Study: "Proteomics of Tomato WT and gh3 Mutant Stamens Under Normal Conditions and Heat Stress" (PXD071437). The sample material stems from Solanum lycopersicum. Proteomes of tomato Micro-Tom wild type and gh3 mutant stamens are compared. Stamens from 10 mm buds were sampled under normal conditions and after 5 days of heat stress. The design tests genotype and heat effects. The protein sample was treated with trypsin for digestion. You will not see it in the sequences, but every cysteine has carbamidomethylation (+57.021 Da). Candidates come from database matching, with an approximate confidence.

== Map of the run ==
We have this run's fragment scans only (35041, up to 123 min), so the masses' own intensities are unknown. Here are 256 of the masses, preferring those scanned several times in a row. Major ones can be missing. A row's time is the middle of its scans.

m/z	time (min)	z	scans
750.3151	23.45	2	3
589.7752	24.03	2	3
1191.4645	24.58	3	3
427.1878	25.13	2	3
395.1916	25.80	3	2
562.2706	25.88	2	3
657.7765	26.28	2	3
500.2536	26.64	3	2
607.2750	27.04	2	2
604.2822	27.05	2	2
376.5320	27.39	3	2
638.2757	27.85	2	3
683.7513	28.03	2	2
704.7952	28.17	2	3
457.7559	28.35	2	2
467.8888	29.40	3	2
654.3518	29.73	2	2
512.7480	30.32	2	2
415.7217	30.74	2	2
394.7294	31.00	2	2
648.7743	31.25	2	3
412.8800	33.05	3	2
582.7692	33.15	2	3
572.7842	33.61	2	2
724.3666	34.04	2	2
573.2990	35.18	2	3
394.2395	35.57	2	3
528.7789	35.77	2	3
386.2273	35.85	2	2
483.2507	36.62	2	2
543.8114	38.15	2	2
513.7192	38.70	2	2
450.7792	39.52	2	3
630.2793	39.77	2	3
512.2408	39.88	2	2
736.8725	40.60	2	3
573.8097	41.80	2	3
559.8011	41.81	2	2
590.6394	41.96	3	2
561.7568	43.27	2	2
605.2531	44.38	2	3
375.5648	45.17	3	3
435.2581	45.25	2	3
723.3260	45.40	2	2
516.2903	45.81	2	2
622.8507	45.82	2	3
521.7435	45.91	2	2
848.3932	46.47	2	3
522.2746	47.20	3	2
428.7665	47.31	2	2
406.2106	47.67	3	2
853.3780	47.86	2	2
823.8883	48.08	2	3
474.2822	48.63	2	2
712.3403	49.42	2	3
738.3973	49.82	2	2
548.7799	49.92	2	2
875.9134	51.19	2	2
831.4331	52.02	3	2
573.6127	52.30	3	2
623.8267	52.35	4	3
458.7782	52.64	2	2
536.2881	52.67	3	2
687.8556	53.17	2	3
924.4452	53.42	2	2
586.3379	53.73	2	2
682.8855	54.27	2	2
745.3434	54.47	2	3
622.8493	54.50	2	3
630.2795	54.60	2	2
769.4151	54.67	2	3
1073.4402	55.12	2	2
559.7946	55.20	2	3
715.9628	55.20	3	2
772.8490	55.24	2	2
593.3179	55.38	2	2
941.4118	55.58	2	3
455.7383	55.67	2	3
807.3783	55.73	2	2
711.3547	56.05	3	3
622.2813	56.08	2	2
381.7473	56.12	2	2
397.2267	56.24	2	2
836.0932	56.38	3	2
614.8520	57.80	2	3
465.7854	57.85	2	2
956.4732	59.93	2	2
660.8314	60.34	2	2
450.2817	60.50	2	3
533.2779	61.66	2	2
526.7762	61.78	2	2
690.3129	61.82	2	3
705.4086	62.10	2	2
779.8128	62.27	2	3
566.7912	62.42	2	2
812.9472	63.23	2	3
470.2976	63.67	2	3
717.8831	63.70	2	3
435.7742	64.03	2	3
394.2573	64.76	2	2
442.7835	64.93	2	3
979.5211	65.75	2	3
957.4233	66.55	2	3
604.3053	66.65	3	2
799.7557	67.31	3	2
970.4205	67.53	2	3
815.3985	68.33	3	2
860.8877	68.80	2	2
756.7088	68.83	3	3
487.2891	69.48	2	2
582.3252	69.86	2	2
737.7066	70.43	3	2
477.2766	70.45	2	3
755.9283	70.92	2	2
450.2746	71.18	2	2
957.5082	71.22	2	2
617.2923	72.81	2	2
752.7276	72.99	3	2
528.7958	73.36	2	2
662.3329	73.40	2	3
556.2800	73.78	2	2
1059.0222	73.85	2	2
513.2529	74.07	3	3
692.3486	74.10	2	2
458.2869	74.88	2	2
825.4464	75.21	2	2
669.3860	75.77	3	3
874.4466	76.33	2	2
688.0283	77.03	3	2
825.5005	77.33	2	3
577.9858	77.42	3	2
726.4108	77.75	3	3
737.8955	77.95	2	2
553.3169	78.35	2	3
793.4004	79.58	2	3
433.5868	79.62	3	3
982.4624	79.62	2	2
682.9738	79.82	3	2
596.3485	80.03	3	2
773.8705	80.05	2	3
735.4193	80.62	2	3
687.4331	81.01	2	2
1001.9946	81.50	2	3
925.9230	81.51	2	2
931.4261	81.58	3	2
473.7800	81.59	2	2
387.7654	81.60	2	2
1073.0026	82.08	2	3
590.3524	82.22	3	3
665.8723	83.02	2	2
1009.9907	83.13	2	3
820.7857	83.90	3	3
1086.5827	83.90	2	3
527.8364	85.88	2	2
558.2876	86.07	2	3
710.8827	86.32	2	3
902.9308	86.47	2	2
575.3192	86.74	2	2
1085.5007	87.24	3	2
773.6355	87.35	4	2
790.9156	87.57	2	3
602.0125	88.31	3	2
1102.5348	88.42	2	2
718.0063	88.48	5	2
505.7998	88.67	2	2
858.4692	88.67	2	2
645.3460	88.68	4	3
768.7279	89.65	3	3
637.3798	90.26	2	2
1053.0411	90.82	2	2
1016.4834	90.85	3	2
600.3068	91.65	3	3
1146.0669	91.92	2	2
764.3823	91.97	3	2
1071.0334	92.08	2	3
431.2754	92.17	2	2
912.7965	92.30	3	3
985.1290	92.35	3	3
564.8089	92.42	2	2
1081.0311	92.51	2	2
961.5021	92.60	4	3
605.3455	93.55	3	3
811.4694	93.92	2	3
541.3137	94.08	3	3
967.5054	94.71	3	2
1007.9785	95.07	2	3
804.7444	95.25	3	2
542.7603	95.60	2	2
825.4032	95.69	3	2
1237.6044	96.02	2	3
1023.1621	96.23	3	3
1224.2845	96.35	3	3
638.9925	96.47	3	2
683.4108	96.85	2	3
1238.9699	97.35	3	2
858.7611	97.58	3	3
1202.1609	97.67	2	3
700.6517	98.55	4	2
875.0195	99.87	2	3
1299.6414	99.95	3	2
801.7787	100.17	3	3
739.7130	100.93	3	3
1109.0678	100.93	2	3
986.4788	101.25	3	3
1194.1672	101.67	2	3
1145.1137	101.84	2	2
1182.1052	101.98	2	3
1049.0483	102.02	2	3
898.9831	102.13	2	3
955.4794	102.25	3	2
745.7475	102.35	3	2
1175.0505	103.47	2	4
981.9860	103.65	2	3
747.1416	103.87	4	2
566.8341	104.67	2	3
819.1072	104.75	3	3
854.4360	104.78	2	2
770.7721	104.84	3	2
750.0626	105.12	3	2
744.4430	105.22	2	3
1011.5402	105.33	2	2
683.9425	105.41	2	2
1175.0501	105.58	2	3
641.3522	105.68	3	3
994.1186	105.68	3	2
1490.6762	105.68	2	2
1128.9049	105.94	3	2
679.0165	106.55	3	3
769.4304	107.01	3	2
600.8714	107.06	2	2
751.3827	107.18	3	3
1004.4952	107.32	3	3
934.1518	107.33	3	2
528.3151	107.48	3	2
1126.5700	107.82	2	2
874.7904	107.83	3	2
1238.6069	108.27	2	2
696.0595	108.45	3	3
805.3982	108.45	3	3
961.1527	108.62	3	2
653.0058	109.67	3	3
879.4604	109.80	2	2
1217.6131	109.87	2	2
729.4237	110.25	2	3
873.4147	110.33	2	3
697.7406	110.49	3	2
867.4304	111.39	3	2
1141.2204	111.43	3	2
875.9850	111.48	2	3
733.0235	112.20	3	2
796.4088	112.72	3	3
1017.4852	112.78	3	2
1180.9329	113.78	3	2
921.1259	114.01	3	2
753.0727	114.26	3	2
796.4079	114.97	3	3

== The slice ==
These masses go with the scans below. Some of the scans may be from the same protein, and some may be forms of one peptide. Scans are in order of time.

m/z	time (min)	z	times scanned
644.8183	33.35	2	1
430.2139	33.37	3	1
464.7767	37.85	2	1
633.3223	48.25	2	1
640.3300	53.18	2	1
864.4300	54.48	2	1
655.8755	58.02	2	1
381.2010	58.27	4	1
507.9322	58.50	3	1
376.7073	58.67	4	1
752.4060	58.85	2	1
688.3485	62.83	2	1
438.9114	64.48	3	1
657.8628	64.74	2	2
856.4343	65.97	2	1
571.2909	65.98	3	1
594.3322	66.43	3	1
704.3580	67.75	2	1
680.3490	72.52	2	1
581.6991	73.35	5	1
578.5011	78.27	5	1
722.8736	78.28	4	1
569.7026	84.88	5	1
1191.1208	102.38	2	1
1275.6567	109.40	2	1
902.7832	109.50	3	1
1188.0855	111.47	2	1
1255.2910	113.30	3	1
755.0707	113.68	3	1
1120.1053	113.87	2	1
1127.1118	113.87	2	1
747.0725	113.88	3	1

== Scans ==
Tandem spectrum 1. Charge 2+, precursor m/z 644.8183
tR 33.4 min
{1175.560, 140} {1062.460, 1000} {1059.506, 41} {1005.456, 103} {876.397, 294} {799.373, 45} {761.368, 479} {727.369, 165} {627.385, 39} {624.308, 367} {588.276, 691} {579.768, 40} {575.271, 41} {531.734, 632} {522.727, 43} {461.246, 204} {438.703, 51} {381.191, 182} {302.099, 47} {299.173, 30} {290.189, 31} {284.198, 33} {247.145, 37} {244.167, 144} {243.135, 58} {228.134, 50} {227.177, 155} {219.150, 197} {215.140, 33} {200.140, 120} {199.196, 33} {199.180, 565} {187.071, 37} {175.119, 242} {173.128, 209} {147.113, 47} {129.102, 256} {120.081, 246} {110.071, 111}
Proposed peptide: ILGEDHYNTAR
ID confidence: confident, 99%
From: ATP synthase subunit beta (A0A3Q7FVP3)
Fragment ions:
| m/z | ion |
|---|---|
| 110.071 | imm H |
| 175.119 | y1 |
| 187.071 | int GE |
| 199.180 | a2 |
| 227.177 | b2 |
| 284.198 | b3 |
| 302.099 | int GED |
| 381.191 | y6^2 |
| 438.703 | y7^2 |
| 461.246 | y4 |
| 522.727 | y9-H2O^2 |
| 531.734 | y9^2 |
| 579.768 | y10-NH3^2 |
| 588.276 | y10^2 |
| 624.308 | y5 |
| 761.368 | y6 |
| 876.397 | y7 |
| 1005.456 | y8 |
| 1062.460 | y9 |
| 1175.560 | y10 |

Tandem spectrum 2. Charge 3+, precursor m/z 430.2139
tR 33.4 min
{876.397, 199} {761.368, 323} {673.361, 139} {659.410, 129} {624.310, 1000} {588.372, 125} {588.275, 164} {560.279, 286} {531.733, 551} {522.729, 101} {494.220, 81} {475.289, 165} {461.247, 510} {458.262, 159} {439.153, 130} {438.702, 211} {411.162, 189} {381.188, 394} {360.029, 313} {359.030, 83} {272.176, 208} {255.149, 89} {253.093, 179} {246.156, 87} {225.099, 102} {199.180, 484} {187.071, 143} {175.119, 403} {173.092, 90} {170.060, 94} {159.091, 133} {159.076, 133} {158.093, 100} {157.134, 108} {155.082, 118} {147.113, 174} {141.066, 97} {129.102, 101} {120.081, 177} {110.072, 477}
Same neutral mass as scan 1, at another charge and at about the same time. Recurring here: scan 1's y4, y5, y6, y6^2, y7, y7^2, y9^2 and y10^2.
Proposed peptide: ILGEDHYNTAR
ID confidence: confident, 99%
From: ATP synthase subunit beta (A0A3Q7FVP3)
Fragment ions:
| m/z | ion |
|---|---|
| 110.072 | imm H |
| 155.082 | int TA-H2O |
| 158.093 | y1-NH3 |
| 159.076 | int GE-CO |
| 173.092 | int TA |
| 175.119 | y1 |
| 187.071 | int GE |
| 199.180 | a2 |
| 225.099 | int DH-CO |
| 246.156 | y2 |
| 253.093 | int DH |
| 381.188 | y6^2 |
| 438.702 | y7^2 |
| 461.247 | y4 |
| 494.220 | y8-H2O^2 |
| 522.729 | y9-H2O^2 |
| 531.733 | y9^2 |
| 588.275 | y10^2 |
| 624.310 | y5 |
| 761.368 | y6 |
| 876.397 | y7 |

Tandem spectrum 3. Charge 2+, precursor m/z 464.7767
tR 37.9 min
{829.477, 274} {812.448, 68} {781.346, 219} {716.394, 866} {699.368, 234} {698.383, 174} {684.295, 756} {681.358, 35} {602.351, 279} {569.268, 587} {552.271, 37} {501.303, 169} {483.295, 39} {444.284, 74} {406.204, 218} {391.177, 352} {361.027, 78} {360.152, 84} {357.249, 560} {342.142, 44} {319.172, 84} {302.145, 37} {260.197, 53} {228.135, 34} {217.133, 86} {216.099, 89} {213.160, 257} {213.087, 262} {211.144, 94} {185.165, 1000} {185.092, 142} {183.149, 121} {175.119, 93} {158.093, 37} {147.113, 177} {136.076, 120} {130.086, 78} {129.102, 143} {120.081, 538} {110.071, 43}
Proposed peptide: VLNTGSPIK
ID confidence: confident, 99%
From: a variant or close relative of ATP synthase subunit beta (A0A3Q7FVP3)
Fragment ions:
| m/z | ion |
|---|---|
| 129.102 | y1-H2O |
| 130.086 | y1-NH3 |
| 147.113 | y1 |
| 183.149 | int PI-CO |
| 185.092 | int SP |
| 185.165 | a2 |
| 211.144 | int PI |
| 213.160 | b2 |
| 216.099 | int NT |
| 228.135 | int LN |
| 260.197 | y2 |
| 357.249 | y3 |
| 360.152 | int NTGS |
| 444.284 | y4 |
| 483.295 | y5-H2O |
| 501.303 | y5 |
| 602.351 | y6 |
| 698.383 | y7-H2O |
| 699.368 | y7-NH3 |
| 716.394 | y7 |
| 812.448 | y8-NH3 |
| 829.477 | y8 |

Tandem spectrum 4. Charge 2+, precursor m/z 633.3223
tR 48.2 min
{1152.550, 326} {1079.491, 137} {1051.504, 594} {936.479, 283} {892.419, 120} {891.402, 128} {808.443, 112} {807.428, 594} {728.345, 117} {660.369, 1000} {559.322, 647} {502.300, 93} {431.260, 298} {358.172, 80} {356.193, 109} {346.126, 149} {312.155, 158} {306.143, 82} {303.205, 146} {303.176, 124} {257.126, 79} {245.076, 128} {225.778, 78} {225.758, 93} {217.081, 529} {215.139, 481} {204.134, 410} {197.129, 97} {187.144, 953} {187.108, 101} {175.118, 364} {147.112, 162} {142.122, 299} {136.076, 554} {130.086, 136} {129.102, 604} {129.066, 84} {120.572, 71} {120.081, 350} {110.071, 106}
Proposed peptide: ITDEFTGAGAVGK
ID confidence: confident, 99%
From: a variant or close relative of ATP synthase subunit beta (A0A3Q7FVP3)
Fragment ions:
| m/z | ion |
|---|---|
| 120.081 | imm F |
| 129.066 | int GA |
| 129.102 | y1-H2O |
| 130.086 | y1-NH3 |
| 147.112 | y1 |
| 187.108 | y2-NH3 |
| 187.144 | a2 |
| 197.129 | b2-H2O |
| 204.134 | y2 |
| 215.139 | b2 |
| 217.081 | int TD |
| 245.076 | int DE |
| 257.126 | int GAGA |
| 303.205 | y3 |
| 306.143 | int FTG |
| 312.155 | b3-H2O |
| 346.126 | int TDE |
| 431.260 | y5 |
| 502.300 | y6 |
| 559.322 | y7 |
| 660.369 | y8 |
| 807.428 | y9 |
| 892.419 | b9 |
| 936.479 | y10 |
| 1051.504 | y11 |
| 1152.550 | y12 |

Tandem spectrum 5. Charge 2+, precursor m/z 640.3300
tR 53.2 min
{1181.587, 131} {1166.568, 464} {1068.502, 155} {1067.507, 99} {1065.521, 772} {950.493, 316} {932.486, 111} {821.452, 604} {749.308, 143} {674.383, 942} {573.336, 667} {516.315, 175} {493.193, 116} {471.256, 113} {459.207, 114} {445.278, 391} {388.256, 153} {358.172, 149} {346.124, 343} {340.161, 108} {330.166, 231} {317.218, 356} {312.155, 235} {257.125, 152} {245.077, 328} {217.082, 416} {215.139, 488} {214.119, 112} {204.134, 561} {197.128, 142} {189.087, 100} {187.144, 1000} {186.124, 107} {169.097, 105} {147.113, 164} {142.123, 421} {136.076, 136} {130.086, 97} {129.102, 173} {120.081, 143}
Proposed peptide: ITDEFTGAGAIGK
ID confidence: confident, 99%
From: ATP synthase subunit beta (A0A3Q7FVP3)
Fragment ions:
| m/z | ion |
|---|---|
| 120.081 | imm F |
| 129.102 | y1-H2O |
| 130.086 | y1-NH3 |
| 147.113 | y1 |
| 186.124 | y2-H2O |
| 187.144 | a2 |
| 189.087 | int TD-CO |
| 197.128 | b2-H2O |
| 204.134 | y2 |
| 215.139 | b2 |
| 217.082 | int TD |
| 245.077 | int DE |
| 257.125 | int GAGA |
| 312.155 | b3-H2O |
| 317.218 | y3 |
| 330.166 | b3 |
| 346.124 | int TDE |
| 388.256 | y4 |
| 445.278 | y5 |
| 459.207 | b4 |
| 493.193 | int TDEF |
| 516.315 | y6 |
| 573.336 | y7 |
| 674.383 | y8 |
| 821.452 | y9 |
| 932.486 | y10-H2O |
| 950.493 | y10 |
| 1065.521 | y11 |
| 1166.568 | y12 |

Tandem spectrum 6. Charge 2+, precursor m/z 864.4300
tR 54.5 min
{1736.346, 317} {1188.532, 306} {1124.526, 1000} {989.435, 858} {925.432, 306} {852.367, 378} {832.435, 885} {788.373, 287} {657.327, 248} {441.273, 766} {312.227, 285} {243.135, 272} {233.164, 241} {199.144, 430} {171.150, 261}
Proposed peptide: VVLEVAQHMGENM[Oxidation]VR
ID confidence: possible, 60%
Next best: VVLEVAQHM[Oxidation]GENMVR (unlikely, 25%)
Positional isomers that this scan does not fully resolve.
From: a variant or close relative of ATP synthase subunit beta (A0A3Q7FVP3)
Fragment ions, taking the likeliest candidate:
| m/z | ion |
|---|---|
| 171.150 | a2 |
| 199.144 | b2 |
| 243.135 | int LE |
| 312.227 | b3 |
| 441.273 | b4 |
| 788.373 | y7-CH4SO |
| 832.435 | precursor-CH4SO^2 |
| 852.367 | y7 |
| 925.432 | y8-CH4SO |
| 989.435 | y8 |
| 1124.526 | y10-CH4SO |
| 1188.532 | y10 |

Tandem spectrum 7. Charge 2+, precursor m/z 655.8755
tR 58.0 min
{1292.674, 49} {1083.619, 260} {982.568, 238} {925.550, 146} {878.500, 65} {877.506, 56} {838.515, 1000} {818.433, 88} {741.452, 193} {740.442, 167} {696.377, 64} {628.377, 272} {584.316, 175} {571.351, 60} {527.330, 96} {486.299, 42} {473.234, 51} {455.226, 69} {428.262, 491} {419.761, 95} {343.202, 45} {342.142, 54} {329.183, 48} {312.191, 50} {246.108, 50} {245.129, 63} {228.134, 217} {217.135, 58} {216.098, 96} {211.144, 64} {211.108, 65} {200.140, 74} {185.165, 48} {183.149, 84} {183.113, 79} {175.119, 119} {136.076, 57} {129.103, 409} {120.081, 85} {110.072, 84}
Proposed peptide: LNTGSPITVPVGR
ID confidence: confident, 99%
From: a variant or close relative of ATP synthase subunit beta (A0A3Q7FVP3)
Fragment ions:
| m/z | ion |
|---|---|
| 175.119 | y1 |
| 183.149 | int PI-CO |
| 200.140 | a2 |
| 211.108 | b2-NH3 |
| 211.144 | int PI |
| 216.098 | int NT |
| 228.134 | b2 |
| 246.108 | int TGS |
| 312.191 | int PIT |
| 329.183 | b3 |
| 419.761 | y8^2 |
| 428.262 | y4 |
| 455.226 | b5-H2O |
| 473.234 | b5 |
| 527.330 | y5 |
| 628.377 | y6 |
| 838.515 | y8 |
| 925.550 | y9 |
| 982.568 | y10 |
| 1083.619 | y11 |

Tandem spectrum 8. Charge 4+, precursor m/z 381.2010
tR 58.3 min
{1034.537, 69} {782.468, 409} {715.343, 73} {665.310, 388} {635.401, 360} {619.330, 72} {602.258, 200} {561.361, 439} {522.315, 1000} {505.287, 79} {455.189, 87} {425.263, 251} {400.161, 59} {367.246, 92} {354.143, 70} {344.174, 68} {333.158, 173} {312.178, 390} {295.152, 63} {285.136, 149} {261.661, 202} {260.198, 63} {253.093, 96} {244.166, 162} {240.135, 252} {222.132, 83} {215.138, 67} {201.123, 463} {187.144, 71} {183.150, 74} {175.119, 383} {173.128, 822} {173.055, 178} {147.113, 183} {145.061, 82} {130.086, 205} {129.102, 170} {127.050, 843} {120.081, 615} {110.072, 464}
Proposed peptide: GDITTDHFLPIHR
ID confidence: confident, 99%
From: a variant or close relative of ATP synthase subunit beta (A0A3Q7FVP3)
Fragment ions:
| m/z | ion |
|---|---|
| 110.072 | imm H |
| 120.081 | imm F |
| 145.061 | a2 |
| 173.055 | b2 |
| 175.119 | y1 |
| 187.144 | int IT-CO |
| 215.138 | int IT |
| 253.093 | int DH |
| 261.661 | y4^2 |
| 285.136 | int HF |
| 295.152 | y2-NH3 |
| 312.178 | y2 |
| 354.143 | int TDH |
| 400.161 | int DHF |
| 425.263 | y3 |
| 455.189 | int TTDH |
| 505.287 | y4-NH3 |
| 522.315 | y4 |
| 635.401 | y5 |
| 782.468 | y6 |

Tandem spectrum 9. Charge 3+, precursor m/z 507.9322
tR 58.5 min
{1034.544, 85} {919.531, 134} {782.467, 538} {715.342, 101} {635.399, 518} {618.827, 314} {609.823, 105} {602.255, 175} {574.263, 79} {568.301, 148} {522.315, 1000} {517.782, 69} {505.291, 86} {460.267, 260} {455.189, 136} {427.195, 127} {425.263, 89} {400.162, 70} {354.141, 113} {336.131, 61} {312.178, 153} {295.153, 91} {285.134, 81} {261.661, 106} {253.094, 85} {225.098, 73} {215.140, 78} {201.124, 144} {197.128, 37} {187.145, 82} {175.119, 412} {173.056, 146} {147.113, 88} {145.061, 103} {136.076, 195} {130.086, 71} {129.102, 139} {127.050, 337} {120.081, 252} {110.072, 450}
The same neutral mass as scan 8, in a different charge state and at about the same time. The peaks in common include scan 8's b2, y1, y2, y3, y4, y4^2, y5 and y6.
Proposed peptide: GDITTDHFLPIHR
ID confidence: confident, 99%
From: a variant or close relative of ATP synthase subunit beta (A0A3Q7FVP3)
Fragment ions:
| m/z | ion |
|---|---|
| 110.072 | imm H |
| 120.081 | imm F |
| 145.061 | a2 |
| 173.056 | b2 |
| 175.119 | y1 |
| 187.145 | int IT-CO |
| 197.128 | int IT-H2O |
| 215.140 | int IT |
| 225.098 | int DH-CO |
| 253.094 | int DH |
| 261.661 | y4^2 |
| 285.134 | int HF |
| 295.153 | y2-NH3 |
| 312.178 | y2 |
| 336.131 | int TDH-H2O |
| 354.141 | int TDH |
| 400.162 | int DHF |
| 425.263 | y3 |
| 455.189 | int TTDH |
| 460.267 | y7^2 |
| 505.291 | y4-NH3 |
| 517.782 | y8^2 |
| 522.315 | y4 |
| 568.301 | y9^2 |
| 609.823 | y10-H2O^2 |
| 618.827 | y10^2 |
| 635.399 | y5 |
| 782.467 | y6 |
| 919.531 | y7 |
| 1034.544 | y8 |

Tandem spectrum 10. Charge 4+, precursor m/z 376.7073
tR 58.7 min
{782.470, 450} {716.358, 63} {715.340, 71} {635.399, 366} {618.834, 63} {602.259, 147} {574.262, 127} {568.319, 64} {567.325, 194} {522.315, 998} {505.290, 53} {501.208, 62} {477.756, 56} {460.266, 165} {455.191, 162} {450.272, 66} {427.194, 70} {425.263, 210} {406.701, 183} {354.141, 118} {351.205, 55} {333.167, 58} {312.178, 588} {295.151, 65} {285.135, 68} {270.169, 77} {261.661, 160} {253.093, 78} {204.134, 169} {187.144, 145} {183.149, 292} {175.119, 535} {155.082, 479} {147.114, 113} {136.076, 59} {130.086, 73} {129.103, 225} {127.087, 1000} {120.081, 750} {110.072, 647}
Proposed peptide: GPITTDHFLPIHR
ID confidence: confident, 99%
From: ATP synthase subunit beta (A0A3Q7FVP3)
Fragment ions:
| m/z | ion |
|---|---|
| 110.072 | imm H |
| 120.081 | imm F |
| 127.087 | a2 |
| 155.082 | b2 |
| 175.119 | y1 |
| 253.093 | int DH |
| 261.661 | y4^2 |
| 285.135 | int HF |
| 295.151 | y2-NH3 |
| 312.178 | y2 |
| 351.205 | b4-H2O |
| 354.141 | int TDH |
| 425.263 | y3 |
| 455.191 | int TTDH |
| 460.266 | y7^2 |
| 501.208 | int TDHF |
| 505.290 | y4-NH3 |
| 522.315 | y4 |
| 618.834 | y10^2 |
| 635.399 | y5 |
| 782.470 | y6 |

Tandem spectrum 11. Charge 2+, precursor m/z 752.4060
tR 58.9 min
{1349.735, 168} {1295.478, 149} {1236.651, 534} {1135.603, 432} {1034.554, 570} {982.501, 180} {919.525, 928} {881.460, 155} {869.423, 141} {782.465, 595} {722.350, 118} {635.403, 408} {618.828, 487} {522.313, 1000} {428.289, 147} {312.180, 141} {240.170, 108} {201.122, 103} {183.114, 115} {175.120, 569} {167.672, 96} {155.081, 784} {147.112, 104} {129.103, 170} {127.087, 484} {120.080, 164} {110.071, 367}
The same neutral mass as scan 10, at another charge and at about the same time. Shared peaks include scan 10's b2, y1, y2, y4, y5, y6 and y10^2.
Proposed peptide: GPITTDHFLPIHR
ID confidence: confident, 99%
From: ATP synthase subunit beta (A0A3Q7FVP3)
Fragment ions:
| m/z | ion |
|---|---|
| 110.071 | imm H |
| 120.080 | imm F |
| 127.087 | a2 |
| 155.081 | b2 |
| 175.120 | y1 |
| 240.170 | a3 |
| 312.180 | y2 |
| 522.313 | y4 |
| 618.828 | y10^2 |
| 635.403 | y5 |
| 722.350 | b7 |
| 782.465 | y6 |
| 869.423 | b8 |
| 919.525 | y7 |
| 982.501 | b9 |
| 1034.554 | y8 |
| 1135.603 | y9 |
| 1236.651 | y10 |
| 1349.735 | y11 |

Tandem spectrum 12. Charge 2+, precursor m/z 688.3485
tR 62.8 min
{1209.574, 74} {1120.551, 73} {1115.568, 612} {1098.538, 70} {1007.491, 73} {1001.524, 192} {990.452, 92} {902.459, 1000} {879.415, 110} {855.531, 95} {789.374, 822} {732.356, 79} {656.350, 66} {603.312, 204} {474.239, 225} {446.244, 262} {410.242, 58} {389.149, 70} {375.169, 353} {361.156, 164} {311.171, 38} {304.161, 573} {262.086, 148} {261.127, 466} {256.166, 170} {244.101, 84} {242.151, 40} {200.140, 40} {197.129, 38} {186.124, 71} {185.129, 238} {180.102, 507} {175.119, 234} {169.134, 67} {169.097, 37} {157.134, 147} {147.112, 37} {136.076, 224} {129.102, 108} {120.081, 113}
Proposed peptide: IM[Oxidation]NVIGEAIDER
ID confidence: confident, 99%
From: ATP synthase subunit beta (A0A3Q7FVP3)
Fragment ions:
| m/z | ion |
|---|---|
| 157.134 | int AI-CO |
| 175.119 | y1 |
| 185.129 | int AI |
| 197.129 | b2-CH4SO |
| 261.127 | b2 |
| 262.086 | int M[Oxidation]N |
| 304.161 | y2 |
| 311.171 | b3-CH4SO |
| 361.156 | int M[Oxidation]NV |
| 375.169 | b3 |
| 410.242 | b4-CH4SO |
| 446.244 | a4 |
| 474.239 | b4 |
| 603.312 | y5 |
| 656.350 | precursor-CH4SO^2 |
| 732.356 | y6 |
| 789.374 | y7 |
| 902.459 | y8 |
| 1001.524 | y9 |
| 1098.538 | y10-NH3 |
| 1115.568 | y10 |

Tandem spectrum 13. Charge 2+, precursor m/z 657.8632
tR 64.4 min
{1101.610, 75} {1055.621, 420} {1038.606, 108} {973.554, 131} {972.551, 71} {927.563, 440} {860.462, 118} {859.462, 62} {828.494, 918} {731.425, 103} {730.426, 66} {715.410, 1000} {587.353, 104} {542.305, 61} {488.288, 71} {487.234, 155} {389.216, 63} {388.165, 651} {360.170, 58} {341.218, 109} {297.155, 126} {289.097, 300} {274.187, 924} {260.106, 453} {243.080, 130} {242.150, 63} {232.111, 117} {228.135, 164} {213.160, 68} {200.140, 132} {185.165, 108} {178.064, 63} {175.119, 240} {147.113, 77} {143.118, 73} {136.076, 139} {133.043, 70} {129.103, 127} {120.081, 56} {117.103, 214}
Proposed peptide: VCQVIGAVVDVR
ID confidence: confident, 99%
From: ATP synthase subunit beta (A0A3Q7FVP3)
Fragment ions:
| m/z | ion |
|---|---|
| 133.043 | imm C(cam) |
| 175.119 | y1 |
| 200.140 | int QV-CO |
| 228.135 | int QV |
| 232.111 | a2 |
| 242.150 | int IGA |
| 260.106 | b2 |
| 274.187 | y2 |
| 289.097 | int CQ |
| 360.170 | a3 |
| 388.165 | b3 |
| 389.216 | y3 |
| 487.234 | b4 |
| 488.288 | y4 |
| 587.353 | y5 |
| 715.410 | y7 |
| 828.494 | y8 |
| 927.563 | y9 |
| 1055.621 | y10 |
Probably mixed in: VLQLETAAGAAIR (2+, m/z 656.88): b2 213.160, b3 341.218, y8 730.426, y9 859.462, y10 972.551

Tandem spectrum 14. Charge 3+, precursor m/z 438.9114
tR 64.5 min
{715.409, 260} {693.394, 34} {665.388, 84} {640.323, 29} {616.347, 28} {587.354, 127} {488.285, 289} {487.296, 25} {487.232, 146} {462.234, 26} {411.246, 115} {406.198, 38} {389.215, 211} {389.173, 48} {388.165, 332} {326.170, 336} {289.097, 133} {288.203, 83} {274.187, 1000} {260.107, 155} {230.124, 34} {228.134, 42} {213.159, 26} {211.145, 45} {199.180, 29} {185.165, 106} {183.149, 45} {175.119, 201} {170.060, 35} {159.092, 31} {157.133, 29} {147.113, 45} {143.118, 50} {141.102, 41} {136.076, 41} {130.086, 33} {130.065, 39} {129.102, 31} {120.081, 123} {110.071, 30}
The same neutral mass as scan 13, at another charge and at about the same time. Recurring here: that scan's b3, b4, y1, y2, y3, y4, y5 and y7.
Proposed peptide: VCQVIGAVVDVR
ID confidence: confident, 99%
From: ATP synthase subunit beta (A0A3Q7FVP3)
Fragment ions:
| m/z | ion |
|---|---|
| 175.119 | y1 |
| 185.165 | int VI-CO |
| 213.159 | int VI |
| 228.134 | int QV |
| 260.107 | b2 |
| 274.187 | y2 |
| 289.097 | int CQ |
| 388.165 | b3 |
| 389.215 | y3 |
| 487.232 | b4 |
| 488.285 | y4 |
| 587.354 | y5 |
| 715.409 | y7 |

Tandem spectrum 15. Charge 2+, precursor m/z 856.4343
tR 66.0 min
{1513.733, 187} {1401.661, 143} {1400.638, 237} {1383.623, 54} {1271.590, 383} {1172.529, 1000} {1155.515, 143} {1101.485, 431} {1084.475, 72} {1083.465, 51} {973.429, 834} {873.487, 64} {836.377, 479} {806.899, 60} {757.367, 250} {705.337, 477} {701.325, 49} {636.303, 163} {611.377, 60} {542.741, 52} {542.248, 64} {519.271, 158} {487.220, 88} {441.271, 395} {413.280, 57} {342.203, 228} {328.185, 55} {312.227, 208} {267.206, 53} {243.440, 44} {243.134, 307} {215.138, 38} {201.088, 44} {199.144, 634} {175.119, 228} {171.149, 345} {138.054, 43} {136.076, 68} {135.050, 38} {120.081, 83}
Proposed peptide: VVLEVAQHMGENMVR
ID confidence: confident, 99%
From: a variant or close relative of ATP synthase subunit beta (A0A3Q7FVP3)
Fragment ions:
| m/z | ion |
|---|---|
| 171.149 | a2 |
| 175.119 | y1 |
| 199.144 | b2 |
| 215.138 | int LE-CO |
| 243.134 | int LE |
| 312.227 | b3 |
| 342.203 | int VLE |
| 441.271 | b4 |
| 487.220 | y8^2 |
| 519.271 | y4 |
| 542.248 | y9-H2O^2 |
| 542.741 | y9-NH3^2 |
| 611.377 | b6 |
| 636.303 | y11^2 |
| 705.337 | y6 |
| 757.367 | y13^2 |
| 806.899 | y14^2 |
| 836.377 | y7 |
| 973.429 | y8 |
| 1084.475 | y9-NH3 |
| 1101.485 | y9 |
| 1155.515 | y10-NH3 |
| 1172.529 | y10 |
| 1271.590 | y11 |
| 1383.623 | y12-NH3 |
| 1400.638 | y12 |
| 1513.733 | y13 |

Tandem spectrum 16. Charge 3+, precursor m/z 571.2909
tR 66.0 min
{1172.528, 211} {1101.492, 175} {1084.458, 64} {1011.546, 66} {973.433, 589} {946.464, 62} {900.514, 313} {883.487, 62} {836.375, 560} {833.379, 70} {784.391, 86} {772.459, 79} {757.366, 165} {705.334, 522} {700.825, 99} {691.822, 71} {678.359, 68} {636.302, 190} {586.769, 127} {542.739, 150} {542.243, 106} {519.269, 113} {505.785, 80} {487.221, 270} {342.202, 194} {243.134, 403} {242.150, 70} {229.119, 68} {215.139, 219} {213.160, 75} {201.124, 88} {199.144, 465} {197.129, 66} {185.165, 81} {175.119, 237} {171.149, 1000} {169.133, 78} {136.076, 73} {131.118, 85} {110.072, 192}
The same neutral mass as scan 15, at another charge and at about the same time. Shared peaks include scan 15's y6, y7, y8, y8^2, y9, y10, y11^2 and y13^2.
Proposed peptide: VVLEVAQHMGENMVR
ID confidence: confident, 99%
From: a variant or close relative of ATP synthase subunit beta (A0A3Q7FVP3)
Fragment ions:
| m/z | ion |
|---|---|
| 110.072 | imm H |
| 171.149 | a2 |
| 175.119 | y1 |
| 185.165 | int VL-CO |
| 199.144 | b2 |
| 201.124 | int EV-CO |
| 213.160 | int VL |
| 215.139 | int LE-CO |
| 229.119 | int EV |
| 243.134 | int LE |
| 342.202 | int VLE |
| 487.221 | y8^2 |
| 519.269 | y4 |
| 542.243 | y9-H2O^2 |
| 542.739 | y9-NH3^2 |
| 586.769 | y10^2 |
| 636.302 | y11^2 |
| 691.822 | y12-H2O^2 |
| 700.825 | y12^2 |
| 705.334 | y6 |
| 757.366 | y13^2 |
| 836.375 | y7 |
| 973.433 | y8 |
| 1084.458 | y9-NH3 |
| 1101.492 | y9 |
| 1172.528 | y10 |

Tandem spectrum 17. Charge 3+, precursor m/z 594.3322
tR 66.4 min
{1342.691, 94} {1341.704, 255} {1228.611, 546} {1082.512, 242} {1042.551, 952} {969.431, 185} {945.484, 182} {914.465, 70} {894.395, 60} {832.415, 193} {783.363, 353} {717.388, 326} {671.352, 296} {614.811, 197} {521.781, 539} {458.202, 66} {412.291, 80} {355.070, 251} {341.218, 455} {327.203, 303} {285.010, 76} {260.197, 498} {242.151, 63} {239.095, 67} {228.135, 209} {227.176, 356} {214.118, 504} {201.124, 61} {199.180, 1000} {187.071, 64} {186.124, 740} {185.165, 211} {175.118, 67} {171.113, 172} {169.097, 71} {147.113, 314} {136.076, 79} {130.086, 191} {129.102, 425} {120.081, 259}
Proposed peptide: IINVIGEPIDERGDLK
ID confidence: confident, 99%
From: a variant or close relative of ATP synthase subunit beta (A0A3Q7FVP3)
Fragment ions:
| m/z | ion |
|---|---|
| 129.102 | y1-H2O |
| 130.086 | y1-NH3 |
| 147.113 | y1 |
| 171.113 | int IG |
| 186.124 | int NV-CO |
| 187.071 | int GE |
| 199.180 | a2 |
| 214.118 | int NV |
| 227.176 | b2 |
| 228.135 | int IN |
| 260.197 | y2 |
| 327.203 | int INV |
| 341.218 | b3 |
| 458.202 | int DERG |
| 521.781 | y9^2 |
| 614.811 | y11^2 |
| 671.352 | y12^2 |
| 717.388 | y6 |
| 832.415 | y7 |
| 1042.551 | y9 |
| 1228.611 | y11 |
| 1341.704 | y12 |

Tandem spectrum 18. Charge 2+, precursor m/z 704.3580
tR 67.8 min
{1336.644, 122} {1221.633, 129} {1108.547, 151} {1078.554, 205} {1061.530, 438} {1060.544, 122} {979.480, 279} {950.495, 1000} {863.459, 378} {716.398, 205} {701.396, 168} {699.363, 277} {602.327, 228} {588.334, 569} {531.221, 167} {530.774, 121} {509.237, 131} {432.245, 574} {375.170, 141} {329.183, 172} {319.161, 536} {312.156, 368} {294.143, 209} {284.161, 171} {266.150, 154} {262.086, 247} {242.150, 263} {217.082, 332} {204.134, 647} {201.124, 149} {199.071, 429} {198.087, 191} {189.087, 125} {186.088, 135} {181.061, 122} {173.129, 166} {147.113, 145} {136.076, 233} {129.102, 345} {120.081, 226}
Proposed peptide: ESIQSFQGVLDGK
ID confidence: confident, 99%
From: a variant or close relative of ATP synthase subunit beta (A0A3Q7FVP3)
Fragment ions:
| m/z | ion |
|---|---|
| 120.081 | imm F |
| 129.102 | y1-H2O |
| 147.113 | y1 |
| 173.129 | int SI-CO |
| 186.088 | int QG |
| 189.087 | a2 |
| 199.071 | b2-H2O |
| 201.124 | int SI |
| 204.134 | y2 |
| 217.082 | b2 |
| 242.150 | int IQ |
| 312.156 | b3-H2O |
| 319.161 | y3 |
| 329.183 | int SIQ |
| 432.245 | y4 |
| 530.774 | y10-H2O^2 |
| 588.334 | y6 |
| 699.363 | y7-NH3 |
| 716.398 | y7 |
| 863.459 | y8 |
| 950.495 | y9 |
| 1060.544 | y10-H2O |
| 1061.530 | y10-NH3 |
| 1078.554 | y10 |

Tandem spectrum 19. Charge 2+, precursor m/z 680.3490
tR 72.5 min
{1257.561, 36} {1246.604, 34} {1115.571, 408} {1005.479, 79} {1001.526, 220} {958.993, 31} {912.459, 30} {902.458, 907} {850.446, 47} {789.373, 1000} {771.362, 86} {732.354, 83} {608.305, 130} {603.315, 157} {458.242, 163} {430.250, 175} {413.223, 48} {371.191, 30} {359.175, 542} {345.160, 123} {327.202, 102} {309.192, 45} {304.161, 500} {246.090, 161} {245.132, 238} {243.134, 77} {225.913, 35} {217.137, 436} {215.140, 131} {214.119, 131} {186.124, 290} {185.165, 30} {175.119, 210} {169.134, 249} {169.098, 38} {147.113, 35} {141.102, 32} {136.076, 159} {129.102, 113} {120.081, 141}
Compared with scan 12, this peptide measures about 16.00 Da lighter. The peaks in common include that scan's y1, y2, y5, y6, y7, y8, y9 and y10. Shifted by that mass: scan 12's b2 to 245.132, b3 to 359.175, b4 to 458.242.
Proposed peptide: IMNVIGEAIDER
ID confidence: confident, 99%
From: ATP synthase subunit beta (A0A3Q7FVP3)
Fragment ions:
| m/z | ion |
|---|---|
| 175.119 | y1 |
| 186.124 | int NV-CO |
| 214.119 | int NV |
| 217.137 | a2 |
| 245.132 | b2 |
| 246.090 | int MN |
| 304.161 | y2 |
| 327.202 | int NVI |
| 345.160 | int MNV |
| 359.175 | b3 |
| 371.191 | int IGEA |
| 430.250 | a4 |
| 458.242 | b4 |
| 603.315 | y5 |
| 732.354 | y6 |
| 771.362 | y7-H2O |
| 789.373 | y7 |
| 902.458 | y8 |
| 1001.526 | y9 |
| 1115.571 | y10 |
| 1246.604 | y11 |

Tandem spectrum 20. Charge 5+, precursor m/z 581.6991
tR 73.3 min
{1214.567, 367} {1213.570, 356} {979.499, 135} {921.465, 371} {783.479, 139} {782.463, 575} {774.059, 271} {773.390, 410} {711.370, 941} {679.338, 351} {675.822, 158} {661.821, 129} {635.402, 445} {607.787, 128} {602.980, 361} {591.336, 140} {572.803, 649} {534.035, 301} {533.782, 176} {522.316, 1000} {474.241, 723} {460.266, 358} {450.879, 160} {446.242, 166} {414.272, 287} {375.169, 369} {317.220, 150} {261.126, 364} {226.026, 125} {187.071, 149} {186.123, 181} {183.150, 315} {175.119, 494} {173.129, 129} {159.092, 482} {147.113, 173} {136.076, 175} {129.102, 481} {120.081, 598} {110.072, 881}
Relative to scan 8, the neutral mass is about 1382.68 Da heavier. Shared peaks include that scan's y1, y4, y5 and y6.
Proposed peptide: IM[Oxidation]NVIGEPIDERGDITTDHFLPIHR
ID confidence: probable, 90%
From: a variant or close relative of ATP synthase subunit beta (A0A3Q7FVP3)
Fragment ions:
| m/z | ion |
|---|---|
| 110.072 | imm H |
| 120.081 | imm F |
| 175.119 | y1 |
| 187.071 | int GE |
| 261.126 | b2 |
| 375.169 | b3 |
| 446.242 | a4 |
| 460.266 | y7^2 |
| 474.241 | b4 |
| 522.316 | y4 |
| 602.980 | y15^3 |
| 635.402 | y5 |
| 711.370 | y18^3 |
| 773.390 | b7 |
| 782.463 | y6 |

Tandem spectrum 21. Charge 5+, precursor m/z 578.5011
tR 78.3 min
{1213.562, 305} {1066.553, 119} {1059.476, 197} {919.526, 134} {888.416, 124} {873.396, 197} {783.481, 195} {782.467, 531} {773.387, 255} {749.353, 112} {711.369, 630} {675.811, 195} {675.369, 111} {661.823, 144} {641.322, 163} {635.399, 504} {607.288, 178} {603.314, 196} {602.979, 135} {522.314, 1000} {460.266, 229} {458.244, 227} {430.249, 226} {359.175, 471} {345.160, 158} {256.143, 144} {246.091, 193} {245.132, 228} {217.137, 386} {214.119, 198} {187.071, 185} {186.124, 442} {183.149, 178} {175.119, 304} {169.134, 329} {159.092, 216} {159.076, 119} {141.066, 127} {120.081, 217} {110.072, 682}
Compared with scan 20, this peptide measures about 15.99 Da lighter. The peaks in common include that scan's y1, y4, y5, y6, y7^2, y15^3 and y18^3. Shifted by that mass: that scan's b2 to 245.132, b3 to 359.175, b4 to 458.244.
Proposed peptide: IMNVIGEPIDERGDITTDHFLPIHR
ID confidence: confident, 99%
From: a variant or close relative of ATP synthase subunit beta (A0A3Q7FVP3)
Fragment ions:
| m/z | ion |
|---|---|
| 110.072 | imm H |
| 120.081 | imm F |
| 159.076 | int GE-CO |
| 175.119 | y1 |
| 186.124 | int NV-CO |
| 187.071 | int GE |
| 214.119 | int NV |
| 217.137 | a2 |
| 245.132 | b2 |
| 246.091 | int MN |
| 345.160 | int MNV |
| 359.175 | b3 |
| 430.249 | a4 |
| 458.244 | b4 |
| 460.266 | y7^2 |
| 522.314 | y4 |
| 602.979 | y15^3 |
| 603.314 | y15^3+i |
| 635.399 | y5 |
| 641.322 | y16^3 |
| 675.369 | y11^2 |
| 711.369 | y18^3 |
| 773.387 | y20^3 |
| 782.467 | y6 |
| 919.526 | y7 |
| 1066.553 | y18^2 |

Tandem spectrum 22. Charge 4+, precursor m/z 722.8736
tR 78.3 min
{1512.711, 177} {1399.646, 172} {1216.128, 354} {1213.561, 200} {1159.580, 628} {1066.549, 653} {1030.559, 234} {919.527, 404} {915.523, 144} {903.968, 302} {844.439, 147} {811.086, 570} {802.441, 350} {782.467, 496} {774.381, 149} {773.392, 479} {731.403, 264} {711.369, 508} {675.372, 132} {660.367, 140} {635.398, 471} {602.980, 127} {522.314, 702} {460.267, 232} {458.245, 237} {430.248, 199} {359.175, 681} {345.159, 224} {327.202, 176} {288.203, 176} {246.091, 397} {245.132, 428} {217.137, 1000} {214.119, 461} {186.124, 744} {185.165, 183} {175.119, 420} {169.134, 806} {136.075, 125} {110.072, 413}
The same neutral mass as scan 21, at another charge and at about the same time. Recurring here: that scan's y6, y7, y7^2, y11^2, y15^3, y18^2, y18^3 and y20^3.
Proposed peptide: IMNVIGEPIDERGDITTDHFLPIHR
ID confidence: confident, 99%
From: a variant or close relative of ATP synthase subunit beta (A0A3Q7FVP3)
Fragment ions:
| m/z | ion |
|---|---|
| 110.072 | imm H |
| 175.119 | y1 |
| 186.124 | int NV-CO |
| 214.119 | int NV |
| 217.137 | a2 |
| 245.132 | b2 |
| 246.091 | int MN |
| 327.202 | int NVI |
| 345.159 | int MNV |
| 359.175 | b3 |
| 430.248 | a4 |
| 458.245 | b4 |
| 460.267 | y7^2 |
| 522.314 | y4 |
| 602.980 | y15^3 |
| 635.398 | y5 |
| 675.372 | y11^2 |
| 711.369 | y18^3 |
| 773.392 | y20^3 |
| 782.467 | y6 |
| 811.086 | y21^3 |
| 903.968 | y15^2 |
| 919.527 | y7 |
| 1066.549 | y18^2 |
| 1159.580 | y20^2 |
| 1216.128 | y21^2 |

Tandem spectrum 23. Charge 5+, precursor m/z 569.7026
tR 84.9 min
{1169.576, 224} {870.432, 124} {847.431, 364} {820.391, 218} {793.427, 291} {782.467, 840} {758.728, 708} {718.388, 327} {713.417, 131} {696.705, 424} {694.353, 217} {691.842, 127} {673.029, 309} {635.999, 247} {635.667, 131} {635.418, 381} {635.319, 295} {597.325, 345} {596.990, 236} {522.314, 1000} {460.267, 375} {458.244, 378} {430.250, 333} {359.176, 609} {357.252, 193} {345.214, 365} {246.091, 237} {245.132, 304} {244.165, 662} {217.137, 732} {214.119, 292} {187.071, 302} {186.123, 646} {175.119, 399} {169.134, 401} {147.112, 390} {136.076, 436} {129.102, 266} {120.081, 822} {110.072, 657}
Against scan 10, this peptide measures about 1340.68 Da heavier. The peaks in common include scan 10's y1, y4, y6 and y7^2.
Proposed peptide: IMNVIGEAIDERGPITTDHFLPIHR
ID confidence: confident, 99%
From: ATP synthase subunit beta (A0A3Q7FVP3)
Fragment ions:
| m/z | ion |
|---|---|
| 110.072 | imm H |
| 120.081 | imm F |
| 175.119 | y1 |
| 186.123 | int NV-CO |
| 187.071 | int GE |
| 214.119 | int NV |
| 217.137 | a2 |
| 245.132 | b2 |
| 246.091 | int MN |
| 359.176 | b3 |
| 430.250 | a4 |
| 458.244 | b4 |
| 460.267 | y7^2 |
| 522.314 | y4 |
| 596.990 | y15^3 |
| 597.325 | y15^3+i |
| 673.029 | y17^3 |
| 696.705 | y18^3 |
| 758.728 | y20^3 |
| 782.467 | y6 |
Probably mixed in: RVFISDEFNELLPK (3+, m/z 569.64): y1 147.112, y2 244.165, y3 357.252, y6 713.417, b6 718.388, b7 847.431

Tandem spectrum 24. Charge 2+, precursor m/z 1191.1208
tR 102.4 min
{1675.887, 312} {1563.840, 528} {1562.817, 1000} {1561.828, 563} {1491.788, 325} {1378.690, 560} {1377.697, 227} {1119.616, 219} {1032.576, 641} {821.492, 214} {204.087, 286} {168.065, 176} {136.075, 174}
Proposed peptide: not identified

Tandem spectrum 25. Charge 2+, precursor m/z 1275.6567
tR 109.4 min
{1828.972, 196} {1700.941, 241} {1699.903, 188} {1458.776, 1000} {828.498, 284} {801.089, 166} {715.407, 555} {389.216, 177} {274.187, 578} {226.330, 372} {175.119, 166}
Relative to scan 14, this peptide measures about 1235.59 Da heavier. The peaks in common include scan 14's y1, y2, y3 and y7.
Proposed peptide: ITDEYTGAGALGSVCQVIGAVVDVR
ID confidence: probable, 90%
From: a variant or close relative of ATP synthase subunit beta (A0A3Q7FVP3)
Fragment ions:
| m/z | ion |
|---|---|
| 175.119 | y1 |
| 274.187 | y2 |
| 389.216 | y3 |
| 715.407 | y7 |
| 828.498 | y8 |
| 1458.776 | y14 |
| 1699.903 | y17 |

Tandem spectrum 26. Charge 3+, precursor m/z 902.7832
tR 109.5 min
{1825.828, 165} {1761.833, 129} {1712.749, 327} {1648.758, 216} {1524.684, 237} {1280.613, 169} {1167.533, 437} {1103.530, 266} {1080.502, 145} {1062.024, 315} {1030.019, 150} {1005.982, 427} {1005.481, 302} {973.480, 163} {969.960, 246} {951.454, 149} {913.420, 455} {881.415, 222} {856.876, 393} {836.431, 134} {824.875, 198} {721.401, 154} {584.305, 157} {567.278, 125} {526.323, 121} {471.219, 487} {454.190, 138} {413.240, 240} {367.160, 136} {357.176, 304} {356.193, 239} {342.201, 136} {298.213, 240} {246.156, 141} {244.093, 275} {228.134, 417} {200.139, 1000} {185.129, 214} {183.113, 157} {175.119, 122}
Proposed peptide: NLQDIIAILGMDELSEDDKM[Oxidation]TVAR
ID confidence: confident, 99%
From: ATP synthase subunit beta (A0A3Q7FVP3)
Fragment ions:
| m/z | ion |
|---|---|
| 175.119 | y1 |
| 185.129 | int IA |
| 200.139 | a2 |
| 228.134 | b2 |
| 244.093 | int QD |
| 246.156 | y2 |
| 298.213 | int IIA |
| 342.201 | int DII |
| 356.193 | b3 |
| 357.176 | int LQD |
| 413.240 | int DIIA |
| 454.190 | b4-NH3 |
| 471.219 | b4 |
| 567.278 | b5-NH3 |
| 584.305 | b5 |
| 721.401 | y6 |
| 824.875 | y15-CH4SO^2 |
| 836.431 | y7 |
| 856.876 | y15^2 |
| 881.415 | y16-CH4SO^2 |
| 913.420 | y16^2 |
| 951.454 | y8 |
| 969.960 | y17^2 |
| 973.480 | y18-CH4SO^2 |
| 1005.481 | y18^2 |
| 1005.982 | y18^2+i |
| 1030.019 | y19-CH4SO^2 |
| 1062.024 | y19^2 |
| 1080.502 | y9 |
| 1103.530 | y10-CH4SO |
| 1167.533 | y10 |
| 1280.613 | y11 |
| 1524.684 | y13 |
| 1648.758 | y15-CH4SO |
| 1712.749 | y15 |
| 1761.833 | y16-CH4SO |
| 1825.828 | y16 |

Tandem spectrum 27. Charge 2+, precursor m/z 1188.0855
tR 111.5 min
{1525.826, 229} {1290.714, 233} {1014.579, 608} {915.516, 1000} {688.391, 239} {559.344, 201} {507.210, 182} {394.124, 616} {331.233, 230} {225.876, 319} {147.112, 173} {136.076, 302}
Proposed peptide: YDDLSEQSFYLVGGIEEVIAK
ID confidence: probable, 90%
From: a variant or close relative of ATP synthase subunit beta (A0A3Q7FVP3)
Fragment ions:
| m/z | ion |
|---|---|
| 136.076 | imm Y |
| 147.112 | y1 |
| 331.233 | y3 |
| 394.124 | b3 |
| 507.210 | b4 |
| 559.344 | y5 |
| 688.391 | y6 |
| 915.516 | y9 |
| 1014.579 | y10 |
| 1290.714 | y12 |

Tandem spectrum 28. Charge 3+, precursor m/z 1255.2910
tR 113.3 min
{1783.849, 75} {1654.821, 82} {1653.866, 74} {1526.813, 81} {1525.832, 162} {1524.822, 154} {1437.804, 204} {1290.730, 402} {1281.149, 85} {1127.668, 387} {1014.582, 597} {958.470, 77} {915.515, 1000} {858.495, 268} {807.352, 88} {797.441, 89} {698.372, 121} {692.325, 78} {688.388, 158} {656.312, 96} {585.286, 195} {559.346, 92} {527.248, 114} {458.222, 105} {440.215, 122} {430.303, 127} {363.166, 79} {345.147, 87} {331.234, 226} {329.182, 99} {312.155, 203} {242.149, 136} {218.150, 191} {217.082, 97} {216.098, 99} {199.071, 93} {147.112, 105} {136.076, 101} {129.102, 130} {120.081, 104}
Relative to scan 27, this peptide measures about 1388.69 Da heavier. The peaks in common include that scan's y1, y3, y5, y6, y9, y10 and y12.
Proposed peptide: ESIQSFQGVLDGKYDDLSEQSFYLVGGIEEVIAK
ID confidence: probable, 90%
From: a variant or close relative of ATP synthase subunit beta (A0A3Q7FVP3)
Fragment ions:
| m/z | ion |
|---|---|
| 120.081 | imm F |
| 129.102 | y1-H2O |
| 136.076 | imm Y |
| 147.112 | y1 |
| 199.071 | b2-H2O |
| 216.098 | int QS |
| 217.082 | b2 |
| 218.150 | y2 |
| 242.149 | int IQ |
| 312.155 | b3-H2O |
| 329.182 | int SIQ |
| 331.234 | y3 |
| 363.166 | int QSF |
| 430.303 | y4 |
| 440.215 | b4-H2O |
| 458.222 | b4 |
| 527.248 | b5-H2O |
| 559.346 | y5 |
| 688.388 | y6 |
| 692.325 | b6 |
| 858.495 | y8 |
| 915.515 | y9 |
| 958.470 | b9-H2O |
| 1014.582 | y10 |
| 1127.668 | y11 |
| 1290.730 | y12 |
| 1437.804 | y13 |
| 1524.822 | y14 |
| 1525.832 | y14+i |

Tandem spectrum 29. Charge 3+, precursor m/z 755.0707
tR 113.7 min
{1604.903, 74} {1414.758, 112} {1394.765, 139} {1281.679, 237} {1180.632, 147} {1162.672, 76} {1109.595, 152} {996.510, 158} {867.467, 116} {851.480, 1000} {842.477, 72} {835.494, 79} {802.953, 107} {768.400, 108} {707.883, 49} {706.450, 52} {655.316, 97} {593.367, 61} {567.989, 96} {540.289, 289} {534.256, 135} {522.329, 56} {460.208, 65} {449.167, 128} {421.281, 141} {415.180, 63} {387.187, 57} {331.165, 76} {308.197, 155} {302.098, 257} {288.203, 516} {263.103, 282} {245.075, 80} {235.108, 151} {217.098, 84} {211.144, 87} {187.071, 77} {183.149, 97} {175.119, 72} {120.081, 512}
Proposed peptide: FDEGLPPILTALEVLDHDIR
ID confidence: confident, 99%
From: a variant or close relative of ATP synthase subunit beta (A0A3Q7FVP3)
Fragment ions:
| m/z | ion |
|---|---|
| 120.081 | imm F |
| 175.119 | y1 |
| 183.149 | int LP-CO |
| 187.071 | int EG |
| 211.144 | int LP |
| 235.108 | a2 |
| 245.075 | int DE |
| 263.103 | b2 |
| 288.203 | y2 |
| 302.098 | int DEG |
| 308.197 | int LPP |
| 415.180 | int DEGL |
| 421.281 | int LPPI |
| 449.167 | b4 |
| 522.329 | int PPILT |
| 540.289 | y4 |
| 593.367 | int PPILTA |
| 655.316 | y5 |
| 768.400 | y6 |
| 802.953 | y14^2 |
| 842.477 | y15-H2O^2 |
| 851.480 | y15^2 |
| 867.467 | y7 |
| 996.510 | y8 |
| 1109.595 | y9 |
| 1180.632 | y10 |
| 1281.679 | y11 |
| 1394.765 | y12 |
| 1604.903 | y14 |

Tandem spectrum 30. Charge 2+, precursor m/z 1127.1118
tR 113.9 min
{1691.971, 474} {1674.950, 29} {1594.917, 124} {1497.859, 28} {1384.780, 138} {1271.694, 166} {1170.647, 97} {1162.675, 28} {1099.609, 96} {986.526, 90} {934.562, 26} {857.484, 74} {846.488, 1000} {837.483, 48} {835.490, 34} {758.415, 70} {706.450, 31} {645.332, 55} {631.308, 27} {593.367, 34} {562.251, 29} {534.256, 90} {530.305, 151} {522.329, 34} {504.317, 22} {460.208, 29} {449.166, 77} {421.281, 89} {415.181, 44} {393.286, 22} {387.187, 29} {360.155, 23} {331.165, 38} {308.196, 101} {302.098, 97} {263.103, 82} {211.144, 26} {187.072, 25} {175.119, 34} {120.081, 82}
Proposed peptide: FDEGLPPILTALEVLDNQIR
ID confidence: confident, 99%
From: a variant or close relative of ATP synthase subunit beta (A0A3Q7FVP3)
Fragment ions:
| m/z | ion |
|---|---|
| 120.081 | imm F |
| 175.119 | y1 |
| 187.072 | int EG |
| 211.144 | int LP |
| 263.103 | b2 |
| 302.098 | int DEG |
| 308.196 | int LPP |
| 415.181 | int DEGL |
| 421.281 | int LPPI |
| 449.166 | b4 |
| 522.329 | int PPILT |
| 530.305 | y4 |
| 534.256 | a5 |
| 562.251 | b5 |
| 593.367 | int PPILTA |
| 645.332 | y5 |
| 758.415 | y6 |
| 837.483 | y15-H2O^2 |
| 846.488 | y15^2 |
| 857.484 | y7 |
| 986.526 | y8 |
| 1099.609 | y9 |
| 1170.647 | y10 |
| 1271.694 | y11 |
| 1384.780 | y12 |
| 1497.859 | y13 |
| 1594.917 | y14 |
| 1674.950 | y15-NH3 |
| 1691.971 | y15 |

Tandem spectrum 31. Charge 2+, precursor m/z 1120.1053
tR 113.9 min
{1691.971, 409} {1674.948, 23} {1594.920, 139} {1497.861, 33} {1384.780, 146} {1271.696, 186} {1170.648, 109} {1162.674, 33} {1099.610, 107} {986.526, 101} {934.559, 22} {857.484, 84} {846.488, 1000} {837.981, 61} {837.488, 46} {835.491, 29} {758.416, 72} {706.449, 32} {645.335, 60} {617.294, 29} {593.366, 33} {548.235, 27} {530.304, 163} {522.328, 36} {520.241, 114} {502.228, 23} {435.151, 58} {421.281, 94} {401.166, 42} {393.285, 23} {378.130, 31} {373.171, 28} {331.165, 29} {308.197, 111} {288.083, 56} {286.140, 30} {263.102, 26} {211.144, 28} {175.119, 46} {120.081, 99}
Proposed peptide: FDDGLPPILTALEVLDNQIR
ID confidence: confident, 99%
From: ATP synthase subunit beta (A0A3Q7FVP3)
Fragment ions:
| m/z | ion |
|---|---|
| 120.081 | imm F |
| 175.119 | y1 |
| 211.144 | int LP |
| 263.102 | b2 |
| 286.140 | int DGL |
| 288.083 | int DDG |
| 308.197 | int LPP |
| 378.130 | b3 |
| 401.166 | int DDGL |
| 421.281 | int LPPI |
| 435.151 | b4 |
| 520.241 | a5 |
| 522.328 | int PPILT |
| 530.304 | y4 |
| 548.235 | b5 |
| 593.366 | int PPILTA |
| 645.335 | y5 |
| 758.416 | y6 |
| 837.488 | y15-H2O^2 |
| 837.981 | y15-NH3^2 |
| 846.488 | y15^2 |
| 857.484 | y7 |
| 986.526 | y8 |
| 1099.610 | y9 |
| 1170.648 | y10 |
| 1271.696 | y11 |
| 1384.780 | y12 |
| 1497.861 | y13 |
| 1594.920 | y14 |
| 1674.948 | y15-NH3 |
| 1691.971 | y15 |

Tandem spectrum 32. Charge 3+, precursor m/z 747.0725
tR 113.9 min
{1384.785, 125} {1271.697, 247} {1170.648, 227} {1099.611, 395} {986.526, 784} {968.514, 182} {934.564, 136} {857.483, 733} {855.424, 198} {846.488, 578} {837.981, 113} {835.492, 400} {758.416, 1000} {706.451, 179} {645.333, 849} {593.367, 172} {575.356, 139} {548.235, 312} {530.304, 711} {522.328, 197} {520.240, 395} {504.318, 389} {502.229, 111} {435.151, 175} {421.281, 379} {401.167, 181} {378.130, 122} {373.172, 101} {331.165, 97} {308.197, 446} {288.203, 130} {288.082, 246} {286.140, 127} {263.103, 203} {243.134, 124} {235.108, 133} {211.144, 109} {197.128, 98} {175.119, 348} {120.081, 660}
Same neutral mass as scan 31, at another charge and at about the same time. Recurring here: scan 31's y6, y7, y8, y9, y10, y11, y12 and y15^2.
Proposed peptide: FDDGLPPILTALEVLDNQIR
ID confidence: confident, 99%
From: ATP synthase subunit beta (A0A3Q7FVP3)
Fragment ions:
| m/z | ion |
|---|---|
| 120.081 | imm F |
| 175.119 | y1 |
| 211.144 | int LP |
| 235.108 | a2 |
| 243.134 | int LE |
| 263.103 | b2 |
| 286.140 | int DGL |
| 288.082 | int DDG |
| 288.203 | y2 |
| 308.197 | int LPP |
| 378.130 | b3 |
| 401.167 | int DDGL |
| 421.281 | int LPPI |
| 435.151 | b4 |
| 520.240 | a5 |
| 522.328 | int PPILT |
| 530.304 | y4 |
| 548.235 | b5 |
| 593.367 | int PPILTA |
| 645.333 | y5 |
| 758.416 | y6 |
| 837.981 | y15-NH3^2 |
| 846.488 | y15^2 |
| 855.424 | b8 |
| 857.483 | y7 |
| 968.514 | b9 |
| 986.526 | y8 |
| 1099.611 | y9 |
| 1170.648 | y10 |
| 1271.697 | y11 |
| 1384.785 | y12 |

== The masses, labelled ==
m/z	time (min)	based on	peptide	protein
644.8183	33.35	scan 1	ILGEDHYNTAR	ATP synthase subunit beta (A0A3Q7FVP3)
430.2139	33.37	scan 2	ILGEDHYNTAR	ATP synthase subunit beta (A0A3Q7FVP3)
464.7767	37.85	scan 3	VLNTGSPIK	a variant or close relative of ATP synthase subunit beta (A0A3Q7FVP3)
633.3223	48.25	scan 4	ITDEFTGAGAVGK	a variant or close relative of ATP synthase subunit beta (A0A3Q7FVP3)
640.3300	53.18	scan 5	ITDEFTGAGAIGK	ATP synthase subunit beta (A0A3Q7FVP3)
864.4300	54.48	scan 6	VVLEVAQHMGENM[Oxidation]VR (site uncertain)	a variant or close relative of ATP synthase subunit beta (A0A3Q7FVP3)
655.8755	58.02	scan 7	LNTGSPITVPVGR	a variant or close relative of ATP synthase subunit beta (A0A3Q7FVP3)
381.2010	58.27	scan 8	GDITTDHFLPIHR	a variant or close relative of ATP synthase subunit beta (A0A3Q7FVP3)
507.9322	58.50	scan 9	GDITTDHFLPIHR	a variant or close relative of ATP synthase subunit beta (A0A3Q7FVP3)
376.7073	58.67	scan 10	GPITTDHFLPIHR	ATP synthase subunit beta (A0A3Q7FVP3)
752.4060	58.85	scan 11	GPITTDHFLPIHR	ATP synthase subunit beta (A0A3Q7FVP3)
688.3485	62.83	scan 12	IM[Oxidation]NVIGEAIDER	ATP synthase subunit beta (A0A3Q7FVP3)
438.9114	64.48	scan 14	VCQVIGAVVDVR	ATP synthase subunit beta (A0A3Q7FVP3)
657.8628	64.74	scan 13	VCQVIGAVVDVR	ATP synthase subunit beta (A0A3Q7FVP3)
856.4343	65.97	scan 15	VVLEVAQHMGENMVR	a variant or close relative of ATP synthase subunit beta (A0A3Q7FVP3)
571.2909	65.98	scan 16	VVLEVAQHMGENMVR	a variant or close relative of ATP synthase subunit beta (A0A3Q7FVP3)
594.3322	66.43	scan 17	IINVIGEPIDERGDLK	a variant or close relative of ATP synthase subunit beta (A0A3Q7FVP3)
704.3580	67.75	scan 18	ESIQSFQGVLDGK	a variant or close relative of ATP synthase subunit beta (A0A3Q7FVP3)
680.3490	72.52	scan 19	IMNVIGEAIDER	ATP synthase subunit beta (A0A3Q7FVP3)
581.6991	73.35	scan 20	IM[Oxidation]NVIGEPIDERGDITTDHFLPIHR	a variant or close relative of ATP synthase subunit beta (A0A3Q7FVP3)
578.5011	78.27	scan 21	IMNVIGEPIDERGDITTDHFLPIHR	a variant or close relative of ATP synthase subunit beta (A0A3Q7FVP3)
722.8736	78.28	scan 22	IMNVIGEPIDERGDITTDHFLPIHR	a variant or close relative of ATP synthase subunit beta (A0A3Q7FVP3)
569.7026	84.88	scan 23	IMNVIGEAIDERGPITTDHFLPIHR	ATP synthase subunit beta (A0A3Q7FVP3)
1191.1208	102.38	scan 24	unassigned	-
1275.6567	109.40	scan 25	ITDEYTGAGALGSVCQVIGAVVDVR	a variant or close relative of ATP synthase subunit beta (A0A3Q7FVP3)
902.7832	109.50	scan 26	NLQDIIAILGMDELSEDDKM[Oxidation]TVAR	ATP synthase subunit beta (A0A3Q7FVP3)
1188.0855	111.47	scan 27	YDDLSEQSFYLVGGIEEVIAK	a variant or close relative of ATP synthase subunit beta (A0A3Q7FVP3)
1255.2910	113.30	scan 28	ESIQSFQGVLDGKYDDLSEQSFYLVGGIEEVIAK	a variant or close relative of ATP synthase subunit beta (A0A3Q7FVP3)
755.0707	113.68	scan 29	FDEGLPPILTALEVLDHDIR	a variant or close relative of ATP synthase subunit beta (A0A3Q7FVP3)
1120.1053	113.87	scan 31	FDDGLPPILTALEVLDNQIR	ATP synthase subunit beta (A0A3Q7FVP3)
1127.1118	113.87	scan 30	FDEGLPPILTALEVLDNQIR	a variant or close relative of ATP synthase subunit beta (A0A3Q7FVP3)
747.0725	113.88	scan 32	FDDGLPPILTALEVLDNQIR	ATP synthase subunit beta (A0A3Q7FVP3)

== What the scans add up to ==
- Scans 1, 2, 3, 4, 5, 6, 7, 8, 9, 10, 11, 12, 13, 14, 15, 16, 17, 18, 19, 20, 21, 22, 23, 25, 26, 27, 28, 29, 30, 31 and 32: 21 peptides of ATP synthase subunit beta (A0A3Q7FVP3) or of its close relatives.